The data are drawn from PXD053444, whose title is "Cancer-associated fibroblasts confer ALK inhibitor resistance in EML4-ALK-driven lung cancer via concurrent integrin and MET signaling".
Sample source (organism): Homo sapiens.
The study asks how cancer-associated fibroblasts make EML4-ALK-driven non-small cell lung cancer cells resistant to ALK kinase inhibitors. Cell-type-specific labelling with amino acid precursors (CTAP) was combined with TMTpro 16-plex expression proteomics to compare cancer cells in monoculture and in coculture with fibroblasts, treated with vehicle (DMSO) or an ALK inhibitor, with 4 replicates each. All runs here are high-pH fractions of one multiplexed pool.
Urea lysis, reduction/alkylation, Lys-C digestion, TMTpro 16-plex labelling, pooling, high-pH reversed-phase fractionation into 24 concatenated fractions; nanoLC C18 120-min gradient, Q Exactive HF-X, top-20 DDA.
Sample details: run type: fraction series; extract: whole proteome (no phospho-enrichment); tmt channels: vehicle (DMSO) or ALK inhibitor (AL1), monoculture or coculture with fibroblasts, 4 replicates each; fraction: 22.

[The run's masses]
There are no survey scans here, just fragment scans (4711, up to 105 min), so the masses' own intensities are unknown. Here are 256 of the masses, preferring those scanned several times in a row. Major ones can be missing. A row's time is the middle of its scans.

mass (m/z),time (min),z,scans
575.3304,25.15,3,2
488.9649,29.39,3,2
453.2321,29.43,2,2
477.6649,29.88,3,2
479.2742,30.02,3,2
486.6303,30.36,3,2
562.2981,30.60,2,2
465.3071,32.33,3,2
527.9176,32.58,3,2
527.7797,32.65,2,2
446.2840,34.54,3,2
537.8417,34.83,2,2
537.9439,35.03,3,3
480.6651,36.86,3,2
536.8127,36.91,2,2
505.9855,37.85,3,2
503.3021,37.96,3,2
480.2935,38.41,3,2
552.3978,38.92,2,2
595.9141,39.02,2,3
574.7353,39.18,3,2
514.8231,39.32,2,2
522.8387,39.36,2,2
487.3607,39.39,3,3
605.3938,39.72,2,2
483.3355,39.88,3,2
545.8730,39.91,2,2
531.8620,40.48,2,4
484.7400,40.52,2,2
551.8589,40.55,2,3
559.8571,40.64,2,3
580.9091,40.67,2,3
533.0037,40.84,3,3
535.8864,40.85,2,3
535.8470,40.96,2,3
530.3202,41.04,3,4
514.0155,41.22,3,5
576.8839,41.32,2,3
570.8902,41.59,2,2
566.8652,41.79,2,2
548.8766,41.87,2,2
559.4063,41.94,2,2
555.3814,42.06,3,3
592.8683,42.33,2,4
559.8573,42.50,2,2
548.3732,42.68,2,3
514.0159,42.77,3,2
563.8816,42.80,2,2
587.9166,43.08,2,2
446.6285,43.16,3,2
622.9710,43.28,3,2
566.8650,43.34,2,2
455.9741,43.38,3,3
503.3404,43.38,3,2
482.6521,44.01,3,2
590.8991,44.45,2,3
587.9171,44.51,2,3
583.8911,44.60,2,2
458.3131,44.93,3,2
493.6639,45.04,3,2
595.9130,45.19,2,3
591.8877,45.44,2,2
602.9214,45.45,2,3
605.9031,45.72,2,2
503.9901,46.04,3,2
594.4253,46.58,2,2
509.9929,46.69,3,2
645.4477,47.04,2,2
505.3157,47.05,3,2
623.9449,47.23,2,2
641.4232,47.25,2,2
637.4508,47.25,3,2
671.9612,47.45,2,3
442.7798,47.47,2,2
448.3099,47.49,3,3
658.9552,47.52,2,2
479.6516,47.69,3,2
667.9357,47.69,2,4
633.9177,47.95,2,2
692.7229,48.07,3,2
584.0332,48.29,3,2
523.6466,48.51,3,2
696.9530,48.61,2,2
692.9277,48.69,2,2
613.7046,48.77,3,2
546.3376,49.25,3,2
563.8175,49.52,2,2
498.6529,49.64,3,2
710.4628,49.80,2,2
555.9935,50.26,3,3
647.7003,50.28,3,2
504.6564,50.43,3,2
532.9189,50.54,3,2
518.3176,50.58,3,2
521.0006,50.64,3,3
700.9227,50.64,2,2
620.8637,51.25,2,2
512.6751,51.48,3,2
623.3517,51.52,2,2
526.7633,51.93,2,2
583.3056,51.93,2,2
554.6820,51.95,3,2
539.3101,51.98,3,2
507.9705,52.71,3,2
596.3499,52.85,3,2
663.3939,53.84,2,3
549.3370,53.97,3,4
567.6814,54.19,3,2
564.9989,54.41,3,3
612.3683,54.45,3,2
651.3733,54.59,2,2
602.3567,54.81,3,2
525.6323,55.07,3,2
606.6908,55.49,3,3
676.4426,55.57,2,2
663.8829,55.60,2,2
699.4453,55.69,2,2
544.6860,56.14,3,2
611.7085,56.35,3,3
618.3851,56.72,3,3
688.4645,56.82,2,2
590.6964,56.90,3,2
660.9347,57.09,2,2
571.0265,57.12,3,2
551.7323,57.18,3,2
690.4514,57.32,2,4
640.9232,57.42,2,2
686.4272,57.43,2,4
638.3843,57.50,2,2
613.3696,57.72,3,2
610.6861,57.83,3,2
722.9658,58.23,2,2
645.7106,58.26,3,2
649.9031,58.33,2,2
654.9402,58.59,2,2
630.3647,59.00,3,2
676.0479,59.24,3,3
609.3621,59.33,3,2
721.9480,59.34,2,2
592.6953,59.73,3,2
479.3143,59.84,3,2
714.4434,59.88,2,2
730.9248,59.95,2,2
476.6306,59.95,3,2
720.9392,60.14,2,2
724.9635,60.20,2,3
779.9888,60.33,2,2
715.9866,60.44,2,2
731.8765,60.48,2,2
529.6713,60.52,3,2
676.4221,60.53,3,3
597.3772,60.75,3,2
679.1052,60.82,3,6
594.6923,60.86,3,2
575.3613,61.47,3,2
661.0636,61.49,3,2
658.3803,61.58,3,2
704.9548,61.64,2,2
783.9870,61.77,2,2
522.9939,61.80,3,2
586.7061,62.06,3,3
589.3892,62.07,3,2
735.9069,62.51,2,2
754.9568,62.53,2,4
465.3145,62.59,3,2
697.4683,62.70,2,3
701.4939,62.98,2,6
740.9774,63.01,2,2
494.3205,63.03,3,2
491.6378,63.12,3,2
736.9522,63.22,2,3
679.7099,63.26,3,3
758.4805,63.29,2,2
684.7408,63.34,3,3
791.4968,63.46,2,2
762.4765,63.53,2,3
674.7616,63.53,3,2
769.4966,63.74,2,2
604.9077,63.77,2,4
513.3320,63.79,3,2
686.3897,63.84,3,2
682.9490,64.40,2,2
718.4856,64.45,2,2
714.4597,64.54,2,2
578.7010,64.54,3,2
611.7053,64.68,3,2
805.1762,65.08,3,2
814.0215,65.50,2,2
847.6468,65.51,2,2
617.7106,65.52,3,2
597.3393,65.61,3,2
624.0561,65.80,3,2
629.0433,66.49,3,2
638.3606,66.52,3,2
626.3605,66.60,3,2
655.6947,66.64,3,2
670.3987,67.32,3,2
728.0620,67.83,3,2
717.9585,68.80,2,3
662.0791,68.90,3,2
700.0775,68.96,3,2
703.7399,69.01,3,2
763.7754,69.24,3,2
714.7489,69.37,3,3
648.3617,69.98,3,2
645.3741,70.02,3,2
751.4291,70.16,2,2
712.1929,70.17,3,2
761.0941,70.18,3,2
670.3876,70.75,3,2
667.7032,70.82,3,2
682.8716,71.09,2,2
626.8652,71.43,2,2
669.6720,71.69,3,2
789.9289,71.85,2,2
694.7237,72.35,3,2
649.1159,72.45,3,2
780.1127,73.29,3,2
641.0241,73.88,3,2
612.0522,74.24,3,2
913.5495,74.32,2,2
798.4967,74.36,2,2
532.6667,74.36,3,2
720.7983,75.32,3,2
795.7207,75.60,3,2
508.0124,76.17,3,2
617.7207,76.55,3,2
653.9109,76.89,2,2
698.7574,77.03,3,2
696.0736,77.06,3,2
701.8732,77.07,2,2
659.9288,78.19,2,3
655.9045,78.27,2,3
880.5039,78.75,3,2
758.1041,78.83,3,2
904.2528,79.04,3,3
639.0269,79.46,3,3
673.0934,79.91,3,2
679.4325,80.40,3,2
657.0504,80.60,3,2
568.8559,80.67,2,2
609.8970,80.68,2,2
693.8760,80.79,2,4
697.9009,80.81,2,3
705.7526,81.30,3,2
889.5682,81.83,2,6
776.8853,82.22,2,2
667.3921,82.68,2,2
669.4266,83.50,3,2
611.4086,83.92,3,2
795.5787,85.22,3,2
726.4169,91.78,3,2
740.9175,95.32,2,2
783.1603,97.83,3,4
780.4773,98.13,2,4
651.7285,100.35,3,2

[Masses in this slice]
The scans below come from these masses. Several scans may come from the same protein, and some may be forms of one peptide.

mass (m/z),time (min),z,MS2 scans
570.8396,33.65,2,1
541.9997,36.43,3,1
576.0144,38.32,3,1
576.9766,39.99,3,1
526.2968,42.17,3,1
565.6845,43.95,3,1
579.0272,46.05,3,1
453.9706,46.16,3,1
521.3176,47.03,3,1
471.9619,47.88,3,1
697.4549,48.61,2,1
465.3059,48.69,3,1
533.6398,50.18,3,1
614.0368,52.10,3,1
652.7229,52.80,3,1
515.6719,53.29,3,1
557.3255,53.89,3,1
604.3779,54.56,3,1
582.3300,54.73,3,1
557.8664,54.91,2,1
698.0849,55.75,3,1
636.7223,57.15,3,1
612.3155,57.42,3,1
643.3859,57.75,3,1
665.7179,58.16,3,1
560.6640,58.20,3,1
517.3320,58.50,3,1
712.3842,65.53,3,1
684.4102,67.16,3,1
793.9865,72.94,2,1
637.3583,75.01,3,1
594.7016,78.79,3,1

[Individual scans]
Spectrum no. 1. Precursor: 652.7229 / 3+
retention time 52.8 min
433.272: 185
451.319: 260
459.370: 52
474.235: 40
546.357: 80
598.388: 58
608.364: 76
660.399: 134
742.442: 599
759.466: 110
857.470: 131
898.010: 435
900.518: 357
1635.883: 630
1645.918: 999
Potential peptides:
  [TMTpro]-QINVARLDGSFK[TMTpro], almost certain
Annotation: 433.272 -> b1 | 451.319 -> y1 | 546.357 -> b2 | 598.388 -> y2 | 660.399 -> b3 | 742.442 -> y4 | 759.466 -> b4 | 857.470 -> y5

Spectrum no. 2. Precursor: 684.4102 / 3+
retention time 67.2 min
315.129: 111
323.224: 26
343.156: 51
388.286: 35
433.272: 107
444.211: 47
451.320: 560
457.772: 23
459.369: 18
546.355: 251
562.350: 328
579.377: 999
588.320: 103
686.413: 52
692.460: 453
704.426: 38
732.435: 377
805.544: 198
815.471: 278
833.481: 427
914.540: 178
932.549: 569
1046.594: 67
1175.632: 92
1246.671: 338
Potential peptides:
  [TMTpro]-QIWTVNEALIQK[TMTpro], almost certain
Annotation: 315.129 -> int. NEA | 433.272 -> b1 | 444.211 -> int. TVNE | 451.320 -> y1 | 546.355 -> b2 | 562.350 -> y2-17 | 579.377 -> y2 | 692.460 -> y3 | 732.435 -> b3 | 805.544 -> y4 | 815.471 -> b4-18 | 833.481 -> b4 | 914.540 -> b5-18 | 932.549 -> b5 | 1046.594 -> b6 | 1175.632 -> b7 | 1246.671 -> b8

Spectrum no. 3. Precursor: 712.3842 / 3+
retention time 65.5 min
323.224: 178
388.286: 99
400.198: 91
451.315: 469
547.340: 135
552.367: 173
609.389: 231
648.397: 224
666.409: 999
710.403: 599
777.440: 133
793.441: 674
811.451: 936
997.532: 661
Potential peptides:
  [TMTpro]-ELYTWVNMQGGTK[TMTpro], almost certain
Annotation: 400.198 -> int. WVN | 451.315 -> y1 | 547.340 -> b2 | 552.367 -> y2 | 609.389 -> y3 | 648.397 -> y4-18 | 666.409 -> y4 | 710.403 -> b3 | 777.440 -> y5-17 | 793.441 -> b4-18 | 811.451 -> b4 | 997.532 -> b5

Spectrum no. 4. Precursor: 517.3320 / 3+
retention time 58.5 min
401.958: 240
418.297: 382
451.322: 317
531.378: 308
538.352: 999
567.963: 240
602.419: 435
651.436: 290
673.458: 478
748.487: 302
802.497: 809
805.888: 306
Potential peptides:
  [TMTpro]-LLAAEPLSK[TMTpro], almost certain
Annotation: 418.297 -> b1 | 451.322 -> y1 | 531.378 -> b2 | 538.352 -> y2 | 602.419 -> b3 | 651.436 -> y3 | 673.458 -> b4 | 748.487 -> y4 | 802.497 -> b5

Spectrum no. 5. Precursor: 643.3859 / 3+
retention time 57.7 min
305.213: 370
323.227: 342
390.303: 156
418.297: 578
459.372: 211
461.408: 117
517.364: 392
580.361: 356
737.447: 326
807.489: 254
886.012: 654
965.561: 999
Potential peptides:
  [TMTpro]-LVGYLDRNLEK[TMTpro], almost certain
Annotation: 305.213 -> tag ion | 390.303 -> a1 | 418.297 -> b1 | 517.364 -> b2 | 580.361 -> y2 | 737.447 -> b4 | 807.489 -> y4 | 965.561 -> b6

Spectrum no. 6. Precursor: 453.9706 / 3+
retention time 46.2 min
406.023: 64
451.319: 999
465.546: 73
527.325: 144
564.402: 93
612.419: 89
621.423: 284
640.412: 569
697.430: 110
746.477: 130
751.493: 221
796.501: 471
Potential peptides:
  ASRVLLVGLK[TMTpro], almost certain
Annotation: 451.319 -> y1 | 527.325 -> b5 | 564.402 -> y2 | 612.419 -> a6 | 621.423 -> y3 | 640.412 -> b6 | 796.501 -> b8

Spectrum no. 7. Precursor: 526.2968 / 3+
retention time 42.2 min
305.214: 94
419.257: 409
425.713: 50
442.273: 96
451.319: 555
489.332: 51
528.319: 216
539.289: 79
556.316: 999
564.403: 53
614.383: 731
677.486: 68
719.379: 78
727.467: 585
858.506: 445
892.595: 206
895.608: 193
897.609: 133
Potential peptides:
  [TMTpro]-NHYMLYK[TMTpro], almost certain
Annotation: 305.214 -> tag ion | 419.257 -> b1 | 425.713 -> b4(2+) | 451.319 -> y1 | 528.319 -> a2 | 539.289 -> b2-17 | 556.316 -> b2 | 614.383 -> y2 | 719.379 -> b3 | 727.467 -> y3 | 858.506 -> y4

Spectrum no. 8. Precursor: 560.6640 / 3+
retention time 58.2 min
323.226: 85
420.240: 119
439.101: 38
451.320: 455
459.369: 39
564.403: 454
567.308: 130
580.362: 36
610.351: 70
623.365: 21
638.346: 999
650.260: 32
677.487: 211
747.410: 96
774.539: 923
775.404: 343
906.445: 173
Potential peptides:
  [TMTpro]-DFAHMPLLK[TMTpro], almost certain
Annotation: 420.240 -> b1 | 451.320 -> y1 | 564.403 -> y2 | 567.308 -> b2 | 610.351 -> a3 | 638.346 -> b3 | 677.487 -> y3 | 747.410 -> a4 | 774.539 -> y4 | 775.404 -> b4 | 906.445 -> b5

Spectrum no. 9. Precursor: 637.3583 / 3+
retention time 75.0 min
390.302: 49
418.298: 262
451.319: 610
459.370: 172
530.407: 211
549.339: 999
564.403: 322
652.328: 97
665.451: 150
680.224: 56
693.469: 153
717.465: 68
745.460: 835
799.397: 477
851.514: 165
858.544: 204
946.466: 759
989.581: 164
Potential peptides:
  [TMTpro]-MESFFLGETLK[TMTpro], almost certain
Annotation: 451.319 -> y1 | 564.403 -> y2 | 652.328 -> b3 | 665.451 -> y3 | 799.397 -> b4 | 851.514 -> y5 | 946.466 -> b5

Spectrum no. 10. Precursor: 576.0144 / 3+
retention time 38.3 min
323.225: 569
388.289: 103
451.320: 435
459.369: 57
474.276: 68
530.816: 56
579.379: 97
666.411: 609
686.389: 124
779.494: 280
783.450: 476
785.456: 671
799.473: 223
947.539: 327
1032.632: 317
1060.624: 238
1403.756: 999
Potential peptides:
  [TMTpro]-ARGNIMLSQK[TMTpro], highly likely
Annotation: 451.320 -> y1 | 474.276 -> b6(2+) | 530.816 -> b7(2+) | 579.379 -> y2 | 666.411 -> y3 | 686.389 -> b4-17 | 779.494 -> y4 | 799.473 -> b5-17 | 947.539 -> b6 | 1032.632 -> a7 | 1060.624 -> b7

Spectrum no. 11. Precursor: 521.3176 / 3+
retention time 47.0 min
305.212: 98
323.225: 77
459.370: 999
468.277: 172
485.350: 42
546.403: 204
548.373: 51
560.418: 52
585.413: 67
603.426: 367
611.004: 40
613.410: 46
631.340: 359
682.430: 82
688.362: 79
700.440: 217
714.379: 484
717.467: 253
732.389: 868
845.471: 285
Potential peptides: unidentified

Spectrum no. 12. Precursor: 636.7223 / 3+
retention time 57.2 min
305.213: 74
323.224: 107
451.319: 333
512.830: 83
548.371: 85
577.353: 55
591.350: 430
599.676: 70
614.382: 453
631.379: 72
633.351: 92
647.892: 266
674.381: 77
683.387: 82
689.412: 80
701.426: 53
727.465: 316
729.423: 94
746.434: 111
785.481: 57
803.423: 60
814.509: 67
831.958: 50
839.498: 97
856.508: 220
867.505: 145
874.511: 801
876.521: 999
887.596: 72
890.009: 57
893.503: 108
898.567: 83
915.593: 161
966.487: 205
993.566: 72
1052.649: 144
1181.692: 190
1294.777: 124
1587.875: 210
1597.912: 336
Potential peptides:
  [TMTpro]-LREVLHELYK[TMTpro], almost certain
Annotation: 305.213 -> tag ion | 451.319 -> y1 | 591.350 -> b7(2+) | 614.382 -> y2 | 647.892 -> b8(2+) | 727.465 -> y3 | 729.423 -> b9(2+) | 785.481 -> b4-17 | 856.508 -> y4 | 887.596 -> a5 | 898.567 -> b5-17 | 915.593 -> b5 | 993.566 -> y5 | 1052.649 -> b6 | 1181.692 -> b7 | 1294.777 -> b8

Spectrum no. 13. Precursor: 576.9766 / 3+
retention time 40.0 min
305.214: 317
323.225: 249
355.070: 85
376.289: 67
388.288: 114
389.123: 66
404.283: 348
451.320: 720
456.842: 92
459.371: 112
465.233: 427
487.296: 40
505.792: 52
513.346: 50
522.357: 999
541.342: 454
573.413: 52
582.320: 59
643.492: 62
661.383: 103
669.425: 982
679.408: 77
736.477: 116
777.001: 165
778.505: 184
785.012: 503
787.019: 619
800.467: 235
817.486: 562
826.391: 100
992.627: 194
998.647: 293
Potential peptides:
  [TMTpro]-VHC[Carbamidomethyl]NNMFAK[TMTpro], almost certain
Annotation: 305.214 -> tag ion | 376.289 -> a1 | 389.123 -> int. C[Carbamidomethyl]NN | 404.283 -> b1 | 451.320 -> y1 | 465.233 -> b5(2+) | 513.346 -> a2 | 522.357 -> y2 | 541.342 -> b2 | 669.425 -> y3 | 800.467 -> y4

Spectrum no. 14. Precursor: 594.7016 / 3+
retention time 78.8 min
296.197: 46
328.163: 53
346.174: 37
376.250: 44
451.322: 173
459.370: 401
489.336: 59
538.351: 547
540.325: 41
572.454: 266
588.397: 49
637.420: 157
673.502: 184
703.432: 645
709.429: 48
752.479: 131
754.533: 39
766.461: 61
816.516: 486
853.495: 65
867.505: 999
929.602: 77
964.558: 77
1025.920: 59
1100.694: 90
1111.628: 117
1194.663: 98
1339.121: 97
Potential peptides:
  [TMTpro]-ALVDILSEVSK[TMTpro], almost certain
Annotation: 376.250 -> b1 | 451.322 -> y1 | 489.336 -> b2 | 538.351 -> y2 | 588.397 -> b3 | 637.420 -> y3 | 703.432 -> b4 | 766.461 -> y4 | 816.516 -> b5 | 853.495 -> y5 | 929.602 -> b6

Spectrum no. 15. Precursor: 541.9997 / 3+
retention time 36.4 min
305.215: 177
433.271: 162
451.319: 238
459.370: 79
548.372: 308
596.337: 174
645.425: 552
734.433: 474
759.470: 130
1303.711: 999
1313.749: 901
Potential peptides:
  [TMTpro]-QYLRNPPK[TMTpro], almost certain
Annotation: 305.215 -> tag ion | 433.271 -> b1 | 451.319 -> y1 | 548.372 -> y2 | 596.337 -> b2 | 645.425 -> y3 | 759.470 -> y4

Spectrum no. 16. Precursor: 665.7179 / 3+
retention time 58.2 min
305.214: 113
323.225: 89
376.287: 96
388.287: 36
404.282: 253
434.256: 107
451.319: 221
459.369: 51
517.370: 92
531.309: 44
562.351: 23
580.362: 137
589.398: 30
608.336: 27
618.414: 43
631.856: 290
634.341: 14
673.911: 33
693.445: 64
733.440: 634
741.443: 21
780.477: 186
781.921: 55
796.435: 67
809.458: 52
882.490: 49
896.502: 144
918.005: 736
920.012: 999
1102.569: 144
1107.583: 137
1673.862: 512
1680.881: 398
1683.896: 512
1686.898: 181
Potential peptides:
  [TMTpro]-VLTDYYRSLEK[TMTpro], almost certain
Annotation: 305.214 -> tag ion | 376.287 -> a1 | 404.282 -> b1 | 451.319 -> y1 | 517.370 -> b2 | 562.351 -> y2-18 | 580.362 -> y2 | 608.336 -> b7(2+) | 618.414 -> b3 | 631.856 -> y7(2+) | 693.445 -> y3 | 733.440 -> b4 | 780.477 -> y4 | 796.435 -> y10(2+) | 896.502 -> b5

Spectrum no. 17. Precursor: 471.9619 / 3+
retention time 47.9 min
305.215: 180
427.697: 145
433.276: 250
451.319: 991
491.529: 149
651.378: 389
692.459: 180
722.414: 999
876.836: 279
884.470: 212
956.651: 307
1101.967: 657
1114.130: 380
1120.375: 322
Potential peptides:
  [TMTpro]-QFAAIQK[TMTpro], highly likely
Annotation: 305.215 -> tag ion | 433.276 -> b1 | 451.319 -> y1 | 651.378 -> b3 | 692.459 -> y3 | 722.414 -> b4

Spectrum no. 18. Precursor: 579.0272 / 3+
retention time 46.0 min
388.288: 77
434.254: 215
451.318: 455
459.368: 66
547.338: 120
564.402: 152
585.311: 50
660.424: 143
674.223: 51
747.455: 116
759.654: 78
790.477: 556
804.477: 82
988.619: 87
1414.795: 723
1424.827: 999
Potential peptides:
  [TMTpro]-ELLSGPNRLK[TMTpro], almost certain
Annotation: 434.254 -> b1 | 451.318 -> y1 | 547.338 -> b2 | 564.402 -> y2 | 660.424 -> b3 | 747.455 -> b4 | 804.477 -> b5 | 988.619 -> y6

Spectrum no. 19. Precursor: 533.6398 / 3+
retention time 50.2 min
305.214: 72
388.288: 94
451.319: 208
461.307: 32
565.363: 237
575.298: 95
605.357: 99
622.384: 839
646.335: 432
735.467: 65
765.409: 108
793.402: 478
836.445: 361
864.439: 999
Potential peptides:
  RSSIMAFAIGNK[TMTpro], almost certain
Annotation: 305.214 -> tag ion | 451.319 -> y1 | 565.363 -> y2 | 575.298 -> b5 | 605.357 -> y3-17 | 622.384 -> y3 | 646.335 -> b6 | 735.467 -> y4 | 765.409 -> a7 | 793.402 -> b7 | 836.445 -> a8 | 864.439 -> b8

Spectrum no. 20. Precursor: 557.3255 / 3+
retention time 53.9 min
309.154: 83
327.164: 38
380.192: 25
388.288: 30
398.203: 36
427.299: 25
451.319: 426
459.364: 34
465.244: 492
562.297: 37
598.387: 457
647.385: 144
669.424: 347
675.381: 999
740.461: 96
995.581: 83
Potential peptides:
  [TMTpro]-C[Carbamidomethyl]PLPGTAAFK[TMTpro], almost certain
Annotation: 327.164 -> int. PGTA | 398.203 -> int. PGTAA | 451.319 -> y1 | 465.244 -> b1 | 562.297 -> b2 | 598.387 -> y2 | 647.385 -> a3 | 669.424 -> y3 | 675.381 -> b3 | 740.461 -> y4 | 995.581 -> y7

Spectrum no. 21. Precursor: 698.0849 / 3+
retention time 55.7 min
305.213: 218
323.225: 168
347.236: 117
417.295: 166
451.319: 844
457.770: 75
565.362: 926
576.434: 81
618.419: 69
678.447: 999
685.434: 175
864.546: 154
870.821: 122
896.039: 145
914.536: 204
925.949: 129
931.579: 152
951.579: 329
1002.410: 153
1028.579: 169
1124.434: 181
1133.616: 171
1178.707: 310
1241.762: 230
Potential peptides:
  [TMTpro]-ARGLPDNISSVLNK[TMTpro], almost certain
Annotation: 305.213 -> tag ion | 451.319 -> y1 | 457.770 -> b6(2+) | 565.362 -> y2 | 678.447 -> y3 | 685.434 -> b4-17 | 864.546 -> y5 | 914.536 -> b6 | 951.579 -> y6 | 1028.579 -> b7 | 1178.707 -> y8

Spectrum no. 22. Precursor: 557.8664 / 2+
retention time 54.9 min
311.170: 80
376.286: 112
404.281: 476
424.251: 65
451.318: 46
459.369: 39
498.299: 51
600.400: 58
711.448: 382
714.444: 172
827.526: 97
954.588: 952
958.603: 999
Potential peptides:
  [TMTpro]-VPVNLLR, highly likely
Annotation: 311.170 -> int. PVN | 376.286 -> a1 | 404.281 -> b1 | 424.251 -> int. PVNL | 498.299 -> y4-17 | 600.400 -> b3 | 711.448 -> y6 | 714.444 -> b4 | 827.526 -> b5

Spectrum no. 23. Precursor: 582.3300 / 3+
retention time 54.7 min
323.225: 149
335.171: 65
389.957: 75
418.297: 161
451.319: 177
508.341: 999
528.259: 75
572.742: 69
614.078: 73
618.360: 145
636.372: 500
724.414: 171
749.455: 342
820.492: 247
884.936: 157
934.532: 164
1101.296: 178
Potential peptides:
  [TMTpro]-LMSLANSSEGK[TMTpro], almost certain
Annotation: 418.297 -> b1 | 451.319 -> y1 | 508.341 -> y2 | 618.360 -> b3-18 | 636.372 -> b3 | 724.414 -> y4 | 749.455 -> b4 | 820.492 -> b5 | 934.532 -> b6

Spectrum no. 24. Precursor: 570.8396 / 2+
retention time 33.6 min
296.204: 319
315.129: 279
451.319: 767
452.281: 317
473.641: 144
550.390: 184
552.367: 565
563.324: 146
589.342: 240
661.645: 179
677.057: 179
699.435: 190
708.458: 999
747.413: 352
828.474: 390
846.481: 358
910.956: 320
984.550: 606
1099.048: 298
Potential peptides: unassigned

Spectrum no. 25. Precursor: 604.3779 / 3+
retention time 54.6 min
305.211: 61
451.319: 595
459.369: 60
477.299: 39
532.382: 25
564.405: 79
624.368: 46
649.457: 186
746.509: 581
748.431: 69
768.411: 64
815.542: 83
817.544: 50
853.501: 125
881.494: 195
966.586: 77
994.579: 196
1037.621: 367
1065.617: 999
Potential peptides:
  GQNALRQILAPVVK[TMTpro], highly likely
Annotation: 305.211 -> tag ion | 451.319 -> y1 | 649.457 -> y3 | 746.509 -> y4 | 768.411 -> b7 | 817.544 -> y5 | 853.501 -> a8 | 881.494 -> b8 | 966.586 -> a9 | 994.579 -> b9 | 1037.621 -> a10 | 1065.617 -> b10

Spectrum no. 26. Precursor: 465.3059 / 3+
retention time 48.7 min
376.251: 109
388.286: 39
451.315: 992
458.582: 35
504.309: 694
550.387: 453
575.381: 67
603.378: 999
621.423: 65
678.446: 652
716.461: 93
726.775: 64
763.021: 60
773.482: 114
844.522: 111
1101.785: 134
Potential peptides:
  [TMTpro]-AQVLGAVK[TMTpro], almost certain
Annotation: 376.251 -> b1 | 451.315 -> y1 | 504.309 -> b2 | 550.387 -> y2 | 575.381 -> a3 | 603.378 -> b3 | 621.423 -> y3 | 678.446 -> y4 | 716.461 -> b4 | 773.482 -> b5 | 844.522 -> b6

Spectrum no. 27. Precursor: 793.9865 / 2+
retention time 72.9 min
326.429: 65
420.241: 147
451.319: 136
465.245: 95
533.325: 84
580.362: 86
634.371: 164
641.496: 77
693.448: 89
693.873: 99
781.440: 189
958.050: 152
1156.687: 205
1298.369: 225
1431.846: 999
Potential peptides:
  [TMTpro]-DLTFLLEK[TMTpro], almost certain
Annotation: 420.241 -> b1 | 451.319 -> y1 | 533.325 -> b2 | 580.362 -> y2 | 634.371 -> b3 | 693.448 -> y3 | 781.440 -> b4

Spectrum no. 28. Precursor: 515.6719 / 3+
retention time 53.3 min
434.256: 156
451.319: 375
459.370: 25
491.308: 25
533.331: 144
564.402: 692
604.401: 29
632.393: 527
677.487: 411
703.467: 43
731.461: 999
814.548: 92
Potential peptides:
  [TMTpro]-EVVVHLLK[TMTpro], almost certain
Annotation: 434.256 -> b1 | 451.319 -> y1 | 491.308 -> b6(2+) | 564.402 -> y2 | 604.401 -> a3 | 632.393 -> b3 | 677.487 -> y3 | 703.467 -> a4 | 731.461 -> b4 | 814.548 -> y4

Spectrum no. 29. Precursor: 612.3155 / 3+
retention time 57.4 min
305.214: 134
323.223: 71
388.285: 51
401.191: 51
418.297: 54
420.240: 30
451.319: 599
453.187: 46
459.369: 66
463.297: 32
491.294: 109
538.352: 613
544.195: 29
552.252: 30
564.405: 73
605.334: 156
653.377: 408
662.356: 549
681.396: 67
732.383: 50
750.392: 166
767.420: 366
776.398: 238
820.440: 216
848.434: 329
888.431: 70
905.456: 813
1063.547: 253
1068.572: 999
Potential peptides:
  [TMTpro]-WNGWGYNDSK[TMTpro], almost certain
Annotation: 305.214 -> tag ion | 451.319 -> y1 | 463.297 -> a1 | 491.294 -> b1 | 538.352 -> y2 | 605.334 -> b2 | 653.377 -> y3 | 662.356 -> b3 | 750.392 -> y4-17 | 767.420 -> y4 | 820.440 -> a4 | 848.434 -> b4 | 888.431 -> b5-17 | 905.456 -> b5

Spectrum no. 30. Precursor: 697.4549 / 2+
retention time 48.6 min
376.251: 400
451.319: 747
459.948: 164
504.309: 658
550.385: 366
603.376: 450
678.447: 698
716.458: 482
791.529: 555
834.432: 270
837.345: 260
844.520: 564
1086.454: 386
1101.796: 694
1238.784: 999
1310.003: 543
The same neutral mass as scan 26, at another charge and at about the same time. Shared peaks include that scan's b1, b2, b3, b4, b6, y1, y2 and y4.
Potential peptides:
  [TMTpro]-AQVLGAVK[TMTpro], almost certain
Annotation: 376.251 -> b1 | 451.319 -> y1 | 504.309 -> b2 | 550.385 -> y2 | 603.376 -> b3 | 678.447 -> y4 | 716.458 -> b4 | 791.529 -> y5 | 844.520 -> b6

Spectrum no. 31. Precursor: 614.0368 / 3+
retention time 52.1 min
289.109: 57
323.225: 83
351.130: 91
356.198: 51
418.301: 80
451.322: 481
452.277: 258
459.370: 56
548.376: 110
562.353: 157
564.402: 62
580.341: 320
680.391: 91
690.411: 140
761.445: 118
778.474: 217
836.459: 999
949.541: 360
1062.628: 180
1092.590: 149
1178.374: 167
Potential peptides:
  [TMTpro]-FQQQILAQQK[TMTpro], almost certain
Annotation: 451.322 -> y1 | 562.353 -> y2-17 | 580.341 -> b2 | 690.411 -> y3-17 | 761.445 -> y4-17 | 778.474 -> y4 | 836.459 -> b4 | 949.541 -> b5 | 1062.628 -> b6

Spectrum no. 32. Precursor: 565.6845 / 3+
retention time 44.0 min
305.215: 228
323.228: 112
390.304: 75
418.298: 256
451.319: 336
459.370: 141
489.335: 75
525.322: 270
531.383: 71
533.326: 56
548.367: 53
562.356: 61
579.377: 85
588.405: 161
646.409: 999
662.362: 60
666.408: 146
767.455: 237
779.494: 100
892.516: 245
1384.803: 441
Potential peptides:
  [TMTpro]-ILDNRISQK[TMTpro], almost certain
Annotation: 305.215 -> tag ion | 390.304 -> a1 | 418.298 -> b1 | 451.319 -> y1 | 525.322 -> y6(2+) | 531.383 -> b2 | 562.356 -> y2-17 | 579.377 -> y2 | 646.409 -> b3 | 666.408 -> y3 | 779.494 -> y4

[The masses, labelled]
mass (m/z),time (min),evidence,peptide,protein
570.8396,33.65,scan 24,not assigned,-
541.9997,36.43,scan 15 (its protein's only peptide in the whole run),[TMTpro]-QYLRNPPK[TMTpro],SHC1 (rests on one peptide)
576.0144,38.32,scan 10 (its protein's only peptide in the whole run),[TMTpro]-ARGNIMLSQK[TMTpro],HSD17B4 (rests on one peptide)
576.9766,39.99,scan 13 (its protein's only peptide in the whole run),[TMTpro]-VHC[Carbamidomethyl]NNMFAK[TMTpro],DDR2 (rests on one peptide)
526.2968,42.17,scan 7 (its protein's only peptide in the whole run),[TMTpro]-NHYMLYK[TMTpro],ITGB5 (rests on one peptide)
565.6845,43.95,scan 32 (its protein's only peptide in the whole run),[TMTpro]-ILDNRISQK[TMTpro],MPI (rests on one peptide)
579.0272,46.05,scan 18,[TMTpro]-ELLSGPNRLK[TMTpro],PGM1
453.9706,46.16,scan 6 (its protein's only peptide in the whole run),ASRVLLVGLK[TMTpro],SAE1 (rests on one peptide)
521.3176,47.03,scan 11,not assigned,-
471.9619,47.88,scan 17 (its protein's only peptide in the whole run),[TMTpro]-QFAAIQK[TMTpro],UBE4A (rests on one peptide)
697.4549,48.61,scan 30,[TMTpro]-AQVLGAVK[TMTpro],COL6A3
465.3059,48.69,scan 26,[TMTpro]-AQVLGAVK[TMTpro],COL6A3
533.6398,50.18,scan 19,RSSIMAFAIGNK[TMTpro],COL6A3
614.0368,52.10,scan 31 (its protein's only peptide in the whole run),[TMTpro]-FQQQILAQQK[TMTpro],TAOK3 (rests on one peptide)
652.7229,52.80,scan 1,[TMTpro]-QINVARLDGSFK[TMTpro],LRP1
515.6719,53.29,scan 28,[TMTpro]-EVVVHLLK[TMTpro],HERC4
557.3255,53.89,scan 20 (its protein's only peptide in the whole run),[TMTpro]-C[Carbamidomethyl]PLPGTAAFK[TMTpro],LTBP1 (rests on one peptide)
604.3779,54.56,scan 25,GQNALRQILAPVVK[TMTpro],IQGAP1
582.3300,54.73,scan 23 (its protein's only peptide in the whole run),[TMTpro]-LMSLANSSEGK[TMTpro],TRIP11 (rests on one peptide)
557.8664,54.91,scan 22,[TMTpro]-VPVNLLR,DYNC1H1
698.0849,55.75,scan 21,[TMTpro]-ARGLPDNISSVLNK[TMTpro],UGP2
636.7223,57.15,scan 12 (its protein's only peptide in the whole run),[TMTpro]-LREVLHELYK[TMTpro],ATP6V1C1 (rests on one peptide)
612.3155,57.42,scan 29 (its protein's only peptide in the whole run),[TMTpro]-WNGWGYNDSK[TMTpro],AGPS (rests on one peptide)
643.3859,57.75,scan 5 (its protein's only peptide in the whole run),[TMTpro]-LVGYLDRNLEK[TMTpro],PSAP (rests on one peptide)
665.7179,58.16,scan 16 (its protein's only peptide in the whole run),[TMTpro]-VLTDYYRSLEK[TMTpro],PAPSS2 (rests on one peptide)
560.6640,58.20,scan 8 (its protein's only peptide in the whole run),[TMTpro]-DFAHMPLLK[TMTpro],CYP27A1 (rests on one peptide)
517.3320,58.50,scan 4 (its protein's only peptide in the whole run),[TMTpro]-LLAAEPLSK[TMTpro],COLGALT1 (rests on one peptide)
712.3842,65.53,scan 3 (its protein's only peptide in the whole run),[TMTpro]-ELYTWVNMQGGTK[TMTpro],NEK9 (rests on one peptide)
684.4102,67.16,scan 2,[TMTpro]-QIWTVNEALIQK[TMTpro],HERC4
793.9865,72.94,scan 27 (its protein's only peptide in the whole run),[TMTpro]-DLTFLLEK[TMTpro],TRPA1 (rests on one peptide)
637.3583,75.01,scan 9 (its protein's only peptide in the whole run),[TMTpro]-MESFFLGETLK[TMTpro],MAN1B1 (rests on one peptide)
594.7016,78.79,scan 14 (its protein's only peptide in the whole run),[TMTpro]-ALVDILSEVSK[TMTpro],MYBBP1A (rests on one peptide)

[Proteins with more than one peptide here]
- Scans 2 and 28: 2 peptides of Probable E3 ubiquitin-protein ligase HERC4 (HERC4, Q5GLZ8). These scans cover residues 398-409 and 565-572 of its 1057 residues.
- Scans 19, 26 and 30: 2 peptides of Collagen alpha-3(VI) chain (COL6A3, P12111). These scans cover residues 303-310 and 574-585 of its 3177 residues.